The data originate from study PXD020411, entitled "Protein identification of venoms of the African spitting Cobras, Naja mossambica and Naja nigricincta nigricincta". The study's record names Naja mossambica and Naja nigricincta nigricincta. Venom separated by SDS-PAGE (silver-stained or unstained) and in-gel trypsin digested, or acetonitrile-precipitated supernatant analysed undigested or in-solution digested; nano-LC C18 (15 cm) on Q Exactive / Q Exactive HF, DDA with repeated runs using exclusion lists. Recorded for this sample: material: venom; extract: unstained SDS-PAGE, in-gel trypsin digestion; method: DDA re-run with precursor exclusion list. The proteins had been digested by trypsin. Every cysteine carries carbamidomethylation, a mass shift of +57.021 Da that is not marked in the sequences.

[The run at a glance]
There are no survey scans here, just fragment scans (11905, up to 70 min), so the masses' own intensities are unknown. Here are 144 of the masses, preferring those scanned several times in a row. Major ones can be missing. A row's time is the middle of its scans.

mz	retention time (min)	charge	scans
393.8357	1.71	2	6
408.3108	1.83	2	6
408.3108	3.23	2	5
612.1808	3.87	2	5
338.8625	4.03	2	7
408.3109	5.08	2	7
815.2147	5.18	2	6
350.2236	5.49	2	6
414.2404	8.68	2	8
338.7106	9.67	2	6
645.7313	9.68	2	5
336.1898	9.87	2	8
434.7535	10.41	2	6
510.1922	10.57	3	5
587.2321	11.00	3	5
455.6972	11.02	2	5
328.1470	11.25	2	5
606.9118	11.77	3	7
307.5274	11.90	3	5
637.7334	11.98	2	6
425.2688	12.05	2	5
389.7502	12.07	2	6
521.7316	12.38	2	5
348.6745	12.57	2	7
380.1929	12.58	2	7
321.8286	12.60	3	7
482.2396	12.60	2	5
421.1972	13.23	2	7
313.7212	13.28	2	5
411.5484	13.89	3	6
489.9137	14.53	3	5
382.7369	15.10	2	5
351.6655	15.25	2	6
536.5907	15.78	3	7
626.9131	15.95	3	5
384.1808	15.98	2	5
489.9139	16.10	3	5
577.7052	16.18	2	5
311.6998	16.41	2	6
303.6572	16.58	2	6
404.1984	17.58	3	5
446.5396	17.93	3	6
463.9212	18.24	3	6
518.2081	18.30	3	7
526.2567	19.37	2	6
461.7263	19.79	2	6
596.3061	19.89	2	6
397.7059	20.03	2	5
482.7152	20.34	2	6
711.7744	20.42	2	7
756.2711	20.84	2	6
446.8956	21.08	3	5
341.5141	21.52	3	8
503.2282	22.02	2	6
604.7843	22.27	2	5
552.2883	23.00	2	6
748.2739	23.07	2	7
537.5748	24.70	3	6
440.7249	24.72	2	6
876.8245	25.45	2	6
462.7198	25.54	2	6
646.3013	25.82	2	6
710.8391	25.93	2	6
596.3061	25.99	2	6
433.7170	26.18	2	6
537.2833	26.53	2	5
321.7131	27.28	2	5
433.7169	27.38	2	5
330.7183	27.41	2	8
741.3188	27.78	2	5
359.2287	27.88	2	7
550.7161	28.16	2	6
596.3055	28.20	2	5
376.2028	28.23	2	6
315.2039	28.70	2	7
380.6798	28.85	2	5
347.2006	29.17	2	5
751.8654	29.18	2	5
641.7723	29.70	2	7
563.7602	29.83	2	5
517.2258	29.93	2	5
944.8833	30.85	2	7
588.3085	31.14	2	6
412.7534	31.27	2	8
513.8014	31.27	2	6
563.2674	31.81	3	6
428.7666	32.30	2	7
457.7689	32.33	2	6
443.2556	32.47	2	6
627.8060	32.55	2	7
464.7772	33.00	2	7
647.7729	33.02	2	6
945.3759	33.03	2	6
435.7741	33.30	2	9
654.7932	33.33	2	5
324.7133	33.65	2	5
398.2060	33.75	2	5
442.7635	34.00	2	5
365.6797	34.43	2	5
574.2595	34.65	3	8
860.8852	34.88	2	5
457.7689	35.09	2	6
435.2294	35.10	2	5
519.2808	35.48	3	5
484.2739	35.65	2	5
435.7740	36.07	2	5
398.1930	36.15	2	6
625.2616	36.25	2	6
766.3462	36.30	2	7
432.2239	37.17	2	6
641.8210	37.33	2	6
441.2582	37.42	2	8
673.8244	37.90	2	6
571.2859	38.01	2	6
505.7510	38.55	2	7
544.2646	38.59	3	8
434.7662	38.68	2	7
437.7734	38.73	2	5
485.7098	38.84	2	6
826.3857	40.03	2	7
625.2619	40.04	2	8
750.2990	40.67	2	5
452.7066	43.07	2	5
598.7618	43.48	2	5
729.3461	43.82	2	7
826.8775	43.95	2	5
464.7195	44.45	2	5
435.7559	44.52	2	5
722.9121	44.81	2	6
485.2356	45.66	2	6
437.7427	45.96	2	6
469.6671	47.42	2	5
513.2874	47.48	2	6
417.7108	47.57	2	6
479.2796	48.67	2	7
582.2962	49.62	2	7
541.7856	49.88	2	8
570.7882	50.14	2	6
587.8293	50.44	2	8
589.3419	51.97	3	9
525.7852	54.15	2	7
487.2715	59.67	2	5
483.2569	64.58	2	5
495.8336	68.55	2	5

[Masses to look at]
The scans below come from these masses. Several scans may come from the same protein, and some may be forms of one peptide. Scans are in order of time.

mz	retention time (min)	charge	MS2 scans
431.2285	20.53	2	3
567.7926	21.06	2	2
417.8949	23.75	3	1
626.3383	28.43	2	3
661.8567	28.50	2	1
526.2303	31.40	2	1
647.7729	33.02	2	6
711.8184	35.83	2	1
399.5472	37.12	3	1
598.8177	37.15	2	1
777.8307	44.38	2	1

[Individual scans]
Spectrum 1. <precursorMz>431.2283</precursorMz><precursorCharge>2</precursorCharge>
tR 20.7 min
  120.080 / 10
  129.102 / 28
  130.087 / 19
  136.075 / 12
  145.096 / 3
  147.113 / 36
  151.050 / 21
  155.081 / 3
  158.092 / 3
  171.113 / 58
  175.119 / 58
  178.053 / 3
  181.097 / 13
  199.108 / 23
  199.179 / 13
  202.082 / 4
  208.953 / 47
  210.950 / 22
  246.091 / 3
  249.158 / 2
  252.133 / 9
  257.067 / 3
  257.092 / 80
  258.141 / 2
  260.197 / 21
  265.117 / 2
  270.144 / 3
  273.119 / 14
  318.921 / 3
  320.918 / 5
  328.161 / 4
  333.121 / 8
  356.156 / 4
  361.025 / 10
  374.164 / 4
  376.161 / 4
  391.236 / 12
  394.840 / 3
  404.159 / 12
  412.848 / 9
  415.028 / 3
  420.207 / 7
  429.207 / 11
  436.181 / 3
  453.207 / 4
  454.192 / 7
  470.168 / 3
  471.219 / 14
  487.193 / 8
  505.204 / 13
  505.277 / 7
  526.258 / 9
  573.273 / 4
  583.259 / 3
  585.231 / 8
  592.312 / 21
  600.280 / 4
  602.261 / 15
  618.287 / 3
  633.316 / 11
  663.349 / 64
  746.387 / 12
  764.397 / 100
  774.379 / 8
Marked peaks: y7 = 764.397, y6 = 663.349, a2 = 171.113, y1 = 147.113, y1-H2O = 129.102, b2 = 199.108, y5 = 592.312, y2 = 260.197, y1-NH3 = 130.087, b6 = 602.261, b5 = 471.219, internal-ASN = 273.119, b2-H2O = 181.097, internal-ASNM = 404.159, y3 = 391.236, y7-H2O = 746.387, b3-H2O = 252.133, b6-NH3 = 585.231, internal-SNM = 333.121, b5-NH3 = 454.192, y4 = 505.277, internal-TASN = 374.164, internal-SN = 202.082, b5-H2O = 453.207, b3 = 270.144, internal-NM = 246.091
Interpretation: PTASNMLK - 99%
From: ShKT domain-containing protein (A0A8C6Y1Y2, Naja naja)

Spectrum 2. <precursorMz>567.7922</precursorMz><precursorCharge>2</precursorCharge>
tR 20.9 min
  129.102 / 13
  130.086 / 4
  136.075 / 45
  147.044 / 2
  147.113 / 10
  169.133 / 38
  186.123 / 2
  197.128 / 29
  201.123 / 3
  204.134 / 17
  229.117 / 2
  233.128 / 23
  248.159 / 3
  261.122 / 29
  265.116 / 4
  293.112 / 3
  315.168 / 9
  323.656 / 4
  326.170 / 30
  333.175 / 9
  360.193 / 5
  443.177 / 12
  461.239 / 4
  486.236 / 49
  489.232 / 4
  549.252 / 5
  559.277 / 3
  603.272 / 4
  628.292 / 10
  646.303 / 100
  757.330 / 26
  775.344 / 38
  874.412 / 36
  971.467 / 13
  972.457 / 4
Marked peaks: y6 = 646.303, Imm-Y = 136.075, internal-PV-CO = 169.133, internal-PV = 197.128, b2 = 261.122, a2 = 233.128, y2 = 204.134, y1-H2O = 129.102, internal-PSEE = 443.177, y6-H2O = 628.292, y1 = 147.113, y3 = 333.175, y3-H2O = 315.168, y5 = 549.252, b3 = 360.193, y6²⁺ = 323.656, y1-NH3 = 130.086, y2-H2O = 186.123
Interpretation: YPVKPSEEGK selected as M+1 - 90%
From: L-amino-acid oxidase (A0A8C6V9N4, Naja naja)

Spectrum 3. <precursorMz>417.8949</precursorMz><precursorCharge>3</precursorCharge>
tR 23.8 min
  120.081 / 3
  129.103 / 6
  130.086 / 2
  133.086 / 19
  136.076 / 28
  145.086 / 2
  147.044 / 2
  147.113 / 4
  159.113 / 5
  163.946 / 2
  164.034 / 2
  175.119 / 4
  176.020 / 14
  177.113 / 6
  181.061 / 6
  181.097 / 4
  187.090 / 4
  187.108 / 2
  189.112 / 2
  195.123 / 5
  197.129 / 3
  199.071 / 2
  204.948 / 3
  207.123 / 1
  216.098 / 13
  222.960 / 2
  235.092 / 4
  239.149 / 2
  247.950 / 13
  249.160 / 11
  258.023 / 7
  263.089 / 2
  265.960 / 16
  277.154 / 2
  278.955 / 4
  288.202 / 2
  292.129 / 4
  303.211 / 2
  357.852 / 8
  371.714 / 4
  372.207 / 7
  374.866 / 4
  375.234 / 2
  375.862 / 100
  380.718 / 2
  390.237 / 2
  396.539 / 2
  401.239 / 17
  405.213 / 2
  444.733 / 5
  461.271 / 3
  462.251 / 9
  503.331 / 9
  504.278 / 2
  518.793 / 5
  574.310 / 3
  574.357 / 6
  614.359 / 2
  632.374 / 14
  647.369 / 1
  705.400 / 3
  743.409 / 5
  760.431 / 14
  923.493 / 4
Marked peaks: Imm-Y = 136.076, y5 = 632.374, y6 = 760.431, b2 = 216.098, y4 = 503.331, y7²⁺ = 462.251, y6-NH3²⁺ = 372.207, y1-H2O = 129.103, y8²⁺ = 518.793, y6-NH3 = 743.409, y6-H2O²⁺ = 371.714, y7 = 923.493, y1 = 147.113, y9-NH3²⁺ = 574.310, y2 = 303.211, y1-NH3 = 130.086, y6²⁺ = 380.718, b2-NH3 = 199.071, y5-H2O = 614.359, internal-QLY = 405.213
Interpretation: SQLYQESLRK - 99%
From: L-amino-acid oxidase (A0A8C6V9N4, Naja naja)

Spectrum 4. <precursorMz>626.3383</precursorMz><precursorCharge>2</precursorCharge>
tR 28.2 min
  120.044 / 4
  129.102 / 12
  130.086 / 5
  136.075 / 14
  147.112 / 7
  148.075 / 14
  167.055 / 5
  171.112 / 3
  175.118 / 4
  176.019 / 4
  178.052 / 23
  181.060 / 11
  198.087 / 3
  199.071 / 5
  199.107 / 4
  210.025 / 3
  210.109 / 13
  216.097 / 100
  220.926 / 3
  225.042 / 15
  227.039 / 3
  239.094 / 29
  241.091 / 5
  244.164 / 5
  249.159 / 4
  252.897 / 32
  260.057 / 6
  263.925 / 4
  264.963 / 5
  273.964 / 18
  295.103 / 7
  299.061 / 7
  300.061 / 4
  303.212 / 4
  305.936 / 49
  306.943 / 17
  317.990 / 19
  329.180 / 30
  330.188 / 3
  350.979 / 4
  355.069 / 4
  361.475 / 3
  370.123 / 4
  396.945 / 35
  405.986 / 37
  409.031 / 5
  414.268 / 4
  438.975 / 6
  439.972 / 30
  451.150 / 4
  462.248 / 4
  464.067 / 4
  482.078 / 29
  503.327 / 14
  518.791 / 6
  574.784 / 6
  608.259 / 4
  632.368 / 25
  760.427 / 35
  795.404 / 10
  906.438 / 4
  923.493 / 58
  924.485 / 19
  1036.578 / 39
Same neutral mass as scan 3, at another charge, but 4 min later. The peaks in common include that scan's y1, y2, y4, y5, y6, y7, y7²⁺ and y8²⁺.
Marked peaks: b2 = 216.097, y7 = 923.493, y8 = 1036.578, y6 = 760.427, b3 = 329.180, y5 = 632.368, y4 = 503.327, Imm-Y = 136.075, y1-H2O = 129.102, y1 = 147.112, y8²⁺ = 518.791, y1-NH3 = 130.086, b2-NH3 = 199.071, y7²⁺ = 462.248, y2 = 303.212, b2-H2O = 198.087
Interpretation: SQLYQESLRK - 99%
From: L-amino-acid oxidase (A0A8C6V9N4, Naja naja)

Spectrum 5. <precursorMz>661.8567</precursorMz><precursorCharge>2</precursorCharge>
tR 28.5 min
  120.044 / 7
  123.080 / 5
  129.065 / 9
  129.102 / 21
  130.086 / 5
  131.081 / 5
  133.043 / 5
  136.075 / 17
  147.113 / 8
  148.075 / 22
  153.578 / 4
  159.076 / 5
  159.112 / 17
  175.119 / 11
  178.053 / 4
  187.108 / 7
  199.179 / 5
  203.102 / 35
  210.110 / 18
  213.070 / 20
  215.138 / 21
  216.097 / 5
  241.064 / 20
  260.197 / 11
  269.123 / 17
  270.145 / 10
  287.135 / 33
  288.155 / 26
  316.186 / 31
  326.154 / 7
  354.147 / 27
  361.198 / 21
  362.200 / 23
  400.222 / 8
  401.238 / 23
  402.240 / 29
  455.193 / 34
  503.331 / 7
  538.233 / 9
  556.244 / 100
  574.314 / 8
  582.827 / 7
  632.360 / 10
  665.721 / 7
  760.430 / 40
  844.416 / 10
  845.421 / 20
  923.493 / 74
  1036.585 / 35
Relative to scan 3, the neutral mass is about 71.04 Da heavier. The peaks in common include scan 3's y1, y4, y6 and y7. Moved by the same mass: that scan's b2 to 287.135 (b3 here).
Marked peaks: y7 = 923.493, y6 = 760.430, y8 = 1036.585, b3 = 287.135, y1-H2O = 129.102, b3-H2O = 269.123, Imm-Y = 136.075, y1 = 147.113, y9-NH3²⁺ = 574.314, b4 = 400.222, y4 = 503.331, y9²⁺ = 582.827, b2 = 159.076, a2 = 131.081, y1-NH3 = 130.086
Interpretation: ASQLYQESLRK - 99%
From: L-amino-acid oxidase (A0A8C6V9N4, Naja naja)

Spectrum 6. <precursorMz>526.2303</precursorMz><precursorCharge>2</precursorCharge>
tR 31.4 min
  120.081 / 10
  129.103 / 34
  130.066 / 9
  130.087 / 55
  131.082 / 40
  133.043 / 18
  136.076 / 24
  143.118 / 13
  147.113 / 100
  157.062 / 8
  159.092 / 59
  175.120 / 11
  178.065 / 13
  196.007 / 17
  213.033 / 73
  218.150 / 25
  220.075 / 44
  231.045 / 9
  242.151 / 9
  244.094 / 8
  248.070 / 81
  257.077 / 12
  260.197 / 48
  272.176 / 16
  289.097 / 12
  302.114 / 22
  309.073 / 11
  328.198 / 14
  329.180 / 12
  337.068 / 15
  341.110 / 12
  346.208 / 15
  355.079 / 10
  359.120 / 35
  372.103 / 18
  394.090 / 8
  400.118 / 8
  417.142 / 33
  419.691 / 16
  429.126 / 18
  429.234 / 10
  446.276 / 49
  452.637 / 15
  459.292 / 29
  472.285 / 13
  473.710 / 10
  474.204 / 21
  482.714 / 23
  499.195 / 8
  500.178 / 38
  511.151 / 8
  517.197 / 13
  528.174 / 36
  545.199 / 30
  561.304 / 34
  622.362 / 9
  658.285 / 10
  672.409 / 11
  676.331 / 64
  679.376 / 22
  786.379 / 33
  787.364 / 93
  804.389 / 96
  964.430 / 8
Marked peaks: y1 = 147.113, y6 = 804.389, y6-NH3 = 787.364, b2 = 248.070, y5 = 676.331, Imm-W = 159.092, y1-NH3 = 130.087, y3 = 446.276, y2 = 260.197, a2 = 220.075, internal-QDD = 359.120, y1-H2O = 129.103, y4 = 561.304, internal-DDW = 417.142, y6-H2O = 786.379, internal-QDDW = 545.199, y7²⁺ = 482.714, internal-DW = 302.114, y7-NH3²⁺ = 474.204, Imm-C(cam) = 133.043, internal-CQ = 289.097, y7-H2O²⁺ = 473.710, internal-QD = 244.094
Interpretation: SCQDDWIK - 99%
From: ShKT domain-containing protein (A0A8C6Y1Y2, Naja naja)

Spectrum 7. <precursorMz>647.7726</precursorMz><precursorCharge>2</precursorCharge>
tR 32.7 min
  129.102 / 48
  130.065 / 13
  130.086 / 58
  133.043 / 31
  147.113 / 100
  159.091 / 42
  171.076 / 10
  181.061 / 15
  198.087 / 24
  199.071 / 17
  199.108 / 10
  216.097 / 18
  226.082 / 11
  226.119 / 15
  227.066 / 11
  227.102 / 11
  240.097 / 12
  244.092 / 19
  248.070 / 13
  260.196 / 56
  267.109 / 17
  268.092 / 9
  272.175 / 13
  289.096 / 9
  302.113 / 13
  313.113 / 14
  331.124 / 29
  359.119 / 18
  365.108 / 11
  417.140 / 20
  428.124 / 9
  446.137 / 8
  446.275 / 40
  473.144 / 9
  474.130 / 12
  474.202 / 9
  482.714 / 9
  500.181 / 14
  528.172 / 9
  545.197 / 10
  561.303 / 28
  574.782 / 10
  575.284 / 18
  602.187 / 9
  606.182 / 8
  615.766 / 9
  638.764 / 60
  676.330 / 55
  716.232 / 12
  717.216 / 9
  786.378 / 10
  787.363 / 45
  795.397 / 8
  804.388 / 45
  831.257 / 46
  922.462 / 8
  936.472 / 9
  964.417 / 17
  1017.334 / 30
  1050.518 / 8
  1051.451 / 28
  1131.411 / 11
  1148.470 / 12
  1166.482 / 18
Compared with scan 6, the neutral mass is about 243.08 Da heavier. Shared peaks include scan 6's y1, y2, y3, y4, y5, y6 and y7²⁺.
Marked peaks: y1 = 147.113, prec-H2O²⁺ = 638.764, y1-NH3 = 130.086, y2 = 260.196, y5 = 676.330, y1-H2O = 129.102, b7-H2O = 831.257, y6-NH3 = 787.363, y6 = 804.388, Imm-W = 159.091, y3 = 446.275, Imm-C(cam) = 133.043, b8-H2O = 1017.334, b3 = 331.124, y8 = 1051.451, y4 = 561.303, internal-DDW = 417.140, b2 = 244.092, y9 = 1166.482, internal-QDD = 359.119, a2 = 216.097, y7 = 964.417, b3-H2O = 313.113, internal-SC = 248.070, internal-DW = 302.113, b4-NH3 = 474.130, y9-H2O = 1148.470, b6-H2O = 716.232, b2-H2O = 226.082, b2-NH3 = 227.066, b9-NH3 = 1131.411, internal-QDDW = 545.197, y6-H2O = 786.378, b5-NH3 = 602.187, b4-H2O = 473.144, b6-NH3 = 717.216, y7²⁺ = 482.714, y7-NH3²⁺ = 474.202, internal-CQ = 289.096
Interpretation: QN[+0.9840]SCQDDWIK - 99%
From: ShKT domain-containing protein (A0A8C6Y1Y2, Naja naja)

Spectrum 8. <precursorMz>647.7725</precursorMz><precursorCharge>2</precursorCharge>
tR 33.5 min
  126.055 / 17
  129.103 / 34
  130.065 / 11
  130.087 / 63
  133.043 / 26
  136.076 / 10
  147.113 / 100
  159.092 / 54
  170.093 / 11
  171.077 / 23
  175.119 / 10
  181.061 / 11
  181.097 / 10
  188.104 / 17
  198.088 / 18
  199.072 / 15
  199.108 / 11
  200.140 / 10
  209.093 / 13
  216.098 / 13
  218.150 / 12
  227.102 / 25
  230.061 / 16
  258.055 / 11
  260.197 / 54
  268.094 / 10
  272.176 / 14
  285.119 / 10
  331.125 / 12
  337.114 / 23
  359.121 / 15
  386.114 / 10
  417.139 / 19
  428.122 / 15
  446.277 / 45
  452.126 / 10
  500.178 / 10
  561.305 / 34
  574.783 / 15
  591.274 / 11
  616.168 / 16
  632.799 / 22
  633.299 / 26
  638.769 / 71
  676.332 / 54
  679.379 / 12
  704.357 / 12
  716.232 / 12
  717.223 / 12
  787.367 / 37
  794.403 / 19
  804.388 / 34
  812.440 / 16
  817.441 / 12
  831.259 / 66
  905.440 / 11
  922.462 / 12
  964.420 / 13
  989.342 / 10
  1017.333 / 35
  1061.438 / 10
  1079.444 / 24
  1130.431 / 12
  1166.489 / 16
Marked peaks: y1 = 147.113, prec-H2O²⁺ = 638.769, b7-H2O = 831.259, y1-NH3 = 130.087, y5 = 676.332, y2 = 260.197, Imm-W = 159.092, y3 = 446.277, y6-NH3 = 787.367, b8-H2O = 1017.333, y1-H2O = 129.103, y6 = 804.388, y4 = 561.305, Imm-C(cam) = 133.043, y8 = 1079.444, internal-DDW = 417.139, b2-H2O = 198.088, a2 = 188.104, y9 = 1166.489, b2-NH3 = 199.072, internal-QDD = 359.121, y7 = 964.420, b2 = 216.098, b9-H2O = 1130.431, b3 = 331.125, b6-NH3 = 717.223, b6-H2O = 716.232, y8-H2O = 1061.438
Interpretation: QSN[+0.9840]CQDDWIK - 75%

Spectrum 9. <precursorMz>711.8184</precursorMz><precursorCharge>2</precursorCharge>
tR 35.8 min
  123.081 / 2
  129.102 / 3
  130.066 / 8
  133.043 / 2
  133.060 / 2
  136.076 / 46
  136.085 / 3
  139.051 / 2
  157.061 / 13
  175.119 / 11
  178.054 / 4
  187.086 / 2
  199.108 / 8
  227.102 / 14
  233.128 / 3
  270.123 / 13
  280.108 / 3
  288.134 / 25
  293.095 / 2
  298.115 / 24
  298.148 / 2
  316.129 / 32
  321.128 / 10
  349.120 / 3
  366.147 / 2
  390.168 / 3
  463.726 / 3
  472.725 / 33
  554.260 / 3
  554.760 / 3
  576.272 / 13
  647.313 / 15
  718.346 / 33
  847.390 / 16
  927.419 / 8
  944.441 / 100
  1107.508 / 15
Marked peaks: y9 = 944.441, Imm-Y = 136.076, y9²⁺ = 472.725, y7 = 718.346, b2 = 316.129, a2 = 288.134, b2-H2O = 298.115, y8 = 847.390, y6 = 647.313, y10 = 1107.508, internal-PE = 227.102, y5 = 576.272, y1 = 175.119, internal-PE-CO = 199.108, y9-NH3 = 927.419, y10²⁺ 13C = 554.760, internal-YPE = 390.168, y10²⁺ = 554.260, y9-H2O²⁺ = 463.726
Interpretation: EWYPEAASNAER - 99%
From: ShKT domain-containing protein (A0A8C6Y1Y2, Naja naja)

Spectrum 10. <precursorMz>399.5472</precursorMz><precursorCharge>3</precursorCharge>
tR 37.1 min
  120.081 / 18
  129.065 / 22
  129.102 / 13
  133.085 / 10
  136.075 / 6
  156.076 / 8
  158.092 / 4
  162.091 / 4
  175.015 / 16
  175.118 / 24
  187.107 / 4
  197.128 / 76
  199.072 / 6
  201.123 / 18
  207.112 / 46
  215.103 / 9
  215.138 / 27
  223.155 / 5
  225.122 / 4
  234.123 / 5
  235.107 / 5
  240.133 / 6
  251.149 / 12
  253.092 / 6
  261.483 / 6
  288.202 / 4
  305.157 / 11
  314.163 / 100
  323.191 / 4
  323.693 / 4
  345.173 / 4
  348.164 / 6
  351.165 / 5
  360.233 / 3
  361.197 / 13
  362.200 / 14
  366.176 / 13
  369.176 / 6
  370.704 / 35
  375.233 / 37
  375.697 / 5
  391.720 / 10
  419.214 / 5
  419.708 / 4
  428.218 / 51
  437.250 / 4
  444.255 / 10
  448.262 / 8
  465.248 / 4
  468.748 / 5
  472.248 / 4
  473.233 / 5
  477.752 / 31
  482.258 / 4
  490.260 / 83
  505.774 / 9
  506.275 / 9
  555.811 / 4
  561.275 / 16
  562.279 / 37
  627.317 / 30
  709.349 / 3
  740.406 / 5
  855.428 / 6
Marked peaks: y5²⁺ = 314.163, y4 = 490.260, y7²⁺ = 428.218, y3 = 375.233, y6²⁺ = 370.704, y8²⁺ = 477.752, y5 = 627.317, a2 = 215.138, y1 = 175.118, internal-SL = 201.123, internal-DLH = 366.176, internal-LH = 251.149, y5-H2O²⁺ = 305.157, internal-VD = 215.103, internal-HN[+0.9840] = 253.092, y7 = 855.428, y8-H2O²⁺ = 468.748, y6 = 740.406, internal-LH-CO = 223.155, y7-H2O²⁺ = 419.214, y4-NH3 = 473.233, internal-VD-CO = 187.107, b2-H2O = 225.122, y1-NH3 = 158.092, y7-NH3²⁺ = 419.708, y4-H2O = 472.248, y2 = 288.202
Interpretation: EIVDLHN[+0.9840]SLR - 99%
From: ShKT domain-containing protein (A0A8C6Y1Y2, Naja naja)

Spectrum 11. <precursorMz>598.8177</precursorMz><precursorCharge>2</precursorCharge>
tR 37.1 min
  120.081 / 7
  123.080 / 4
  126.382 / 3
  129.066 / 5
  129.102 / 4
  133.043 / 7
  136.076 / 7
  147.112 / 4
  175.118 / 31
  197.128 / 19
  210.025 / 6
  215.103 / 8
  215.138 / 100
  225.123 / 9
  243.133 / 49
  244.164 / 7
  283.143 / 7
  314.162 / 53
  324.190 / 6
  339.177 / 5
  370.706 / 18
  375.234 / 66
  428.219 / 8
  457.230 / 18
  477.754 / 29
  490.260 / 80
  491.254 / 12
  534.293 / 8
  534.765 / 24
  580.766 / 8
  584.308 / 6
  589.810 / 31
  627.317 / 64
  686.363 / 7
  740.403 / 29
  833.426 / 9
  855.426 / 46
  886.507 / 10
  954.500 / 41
The same neutral mass as scan 10, at another charge and at about the same time. Shared peaks include that scan's y4, y5, y5²⁺, y6, y6²⁺, y7, y7²⁺ and y8²⁺.
Marked peaks: a2 = 215.138, y4 = 490.260, y3 = 375.234, y5 = 627.317, y5²⁺ = 314.162, b2 = 243.133, y7 = 855.426, y8 = 954.500, y1 = 175.118, prec-H2O²⁺ = 589.810, y6 = 740.403, y8²⁺ = 477.754, b4 = 457.230, y6²⁺ = 370.706, b2-H2O = 225.123, y9²⁺ = 534.293, y7²⁺ = 428.219, internal-VD = 215.103, b3-H2O = 324.190
Interpretation: EIVDLHN[+0.9840]SLR - 99%
From: ShKT domain-containing protein (A0A8C6Y1Y2, Naja naja)

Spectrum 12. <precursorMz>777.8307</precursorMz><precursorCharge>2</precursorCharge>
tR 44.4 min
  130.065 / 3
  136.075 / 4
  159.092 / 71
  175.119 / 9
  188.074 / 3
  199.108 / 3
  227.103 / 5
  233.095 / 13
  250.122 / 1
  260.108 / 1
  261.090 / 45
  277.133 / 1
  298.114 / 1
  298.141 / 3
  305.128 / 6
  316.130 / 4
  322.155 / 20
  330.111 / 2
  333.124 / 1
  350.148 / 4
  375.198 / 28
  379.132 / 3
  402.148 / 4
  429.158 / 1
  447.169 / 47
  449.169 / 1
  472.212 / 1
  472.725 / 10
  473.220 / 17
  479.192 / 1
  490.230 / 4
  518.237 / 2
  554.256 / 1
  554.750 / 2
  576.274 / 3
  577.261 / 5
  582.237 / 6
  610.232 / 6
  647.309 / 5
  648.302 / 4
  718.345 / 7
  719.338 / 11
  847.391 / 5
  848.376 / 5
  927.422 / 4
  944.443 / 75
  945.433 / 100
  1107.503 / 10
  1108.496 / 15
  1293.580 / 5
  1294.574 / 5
Marked peaks: y9 = 945.433, Imm-W = 159.092, b3 = 447.169, b2 = 261.090, y3 = 375.198, internal-WY-CO = 322.155, y9²⁺ = 473.220, y10 = 1108.496, a2 = 233.095, y7 = 719.338, y1 = 175.119, a4 = 582.237, b4 = 610.232, y8 = 848.376, y11 = 1294.574, internal-PE = 227.103, y5 = 577.261, y6 = 648.302, internal-EW = 316.130, Imm-Y = 136.075, internal-WY = 350.148, y9-H2O = 927.422, y4 = 490.230, internal-PE-CO = 199.108, internal-PEA = 298.141, y10²⁺ = 554.750, internal-EWY = 479.192, y4-H2O = 472.212, b3-H2O = 429.158
Interpretation: MEWYPEAASN[+0.9840]AER - 99%
From: ShKT domain-containing protein (A0A8C6Y1Y2, Naja naja)

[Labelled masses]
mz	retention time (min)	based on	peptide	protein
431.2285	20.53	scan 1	PTASNMLK	ShKT domain-containing protein (A0A8C6Y1Y2)
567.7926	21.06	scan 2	YPVKPSEEGK selected as M+1	L-amino-acid oxidase (A0A8C6V9N4)
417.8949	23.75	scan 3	SQLYQESLRK	L-amino-acid oxidase (A0A8C6V9N4)
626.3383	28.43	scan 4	SQLYQESLRK	L-amino-acid oxidase (A0A8C6V9N4)
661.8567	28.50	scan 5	ASQLYQESLRK	L-amino-acid oxidase (A0A8C6V9N4)
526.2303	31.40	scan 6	SCQDDWIK	ShKT domain-containing protein (A0A8C6Y1Y2)
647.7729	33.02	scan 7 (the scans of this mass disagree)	QN[+0.9840]SCQDDWIK	ShKT domain-containing protein (A0A8C6Y1Y2)
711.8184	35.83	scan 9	EWYPEAASNAER	ShKT domain-containing protein (A0A8C6Y1Y2)
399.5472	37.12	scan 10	EIVDLHN[+0.9840]SLR	ShKT domain-containing protein (A0A8C6Y1Y2)
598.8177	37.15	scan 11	EIVDLHN[+0.9840]SLR	ShKT domain-containing protein (A0A8C6Y1Y2)
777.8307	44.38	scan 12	MEWYPEAASN[+0.9840]AER	ShKT domain-containing protein (A0A8C6Y1Y2)

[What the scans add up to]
- Scans 1, 6, 7, 9, 10, 11 and 12: 6 peptides of ShKT domain-containing protein (A0A8C6Y1Y2, Naja naja). These scans cover residues 35-44, 49-69 and 216-225 of its 239 residues.
- Scans 2, 3, 4 and 5: 3 peptides of L-amino-acid oxidase (A0A8C6V9N4, Naja naja). These scans cover residues 161-170 and 172-182 of its 514 residues.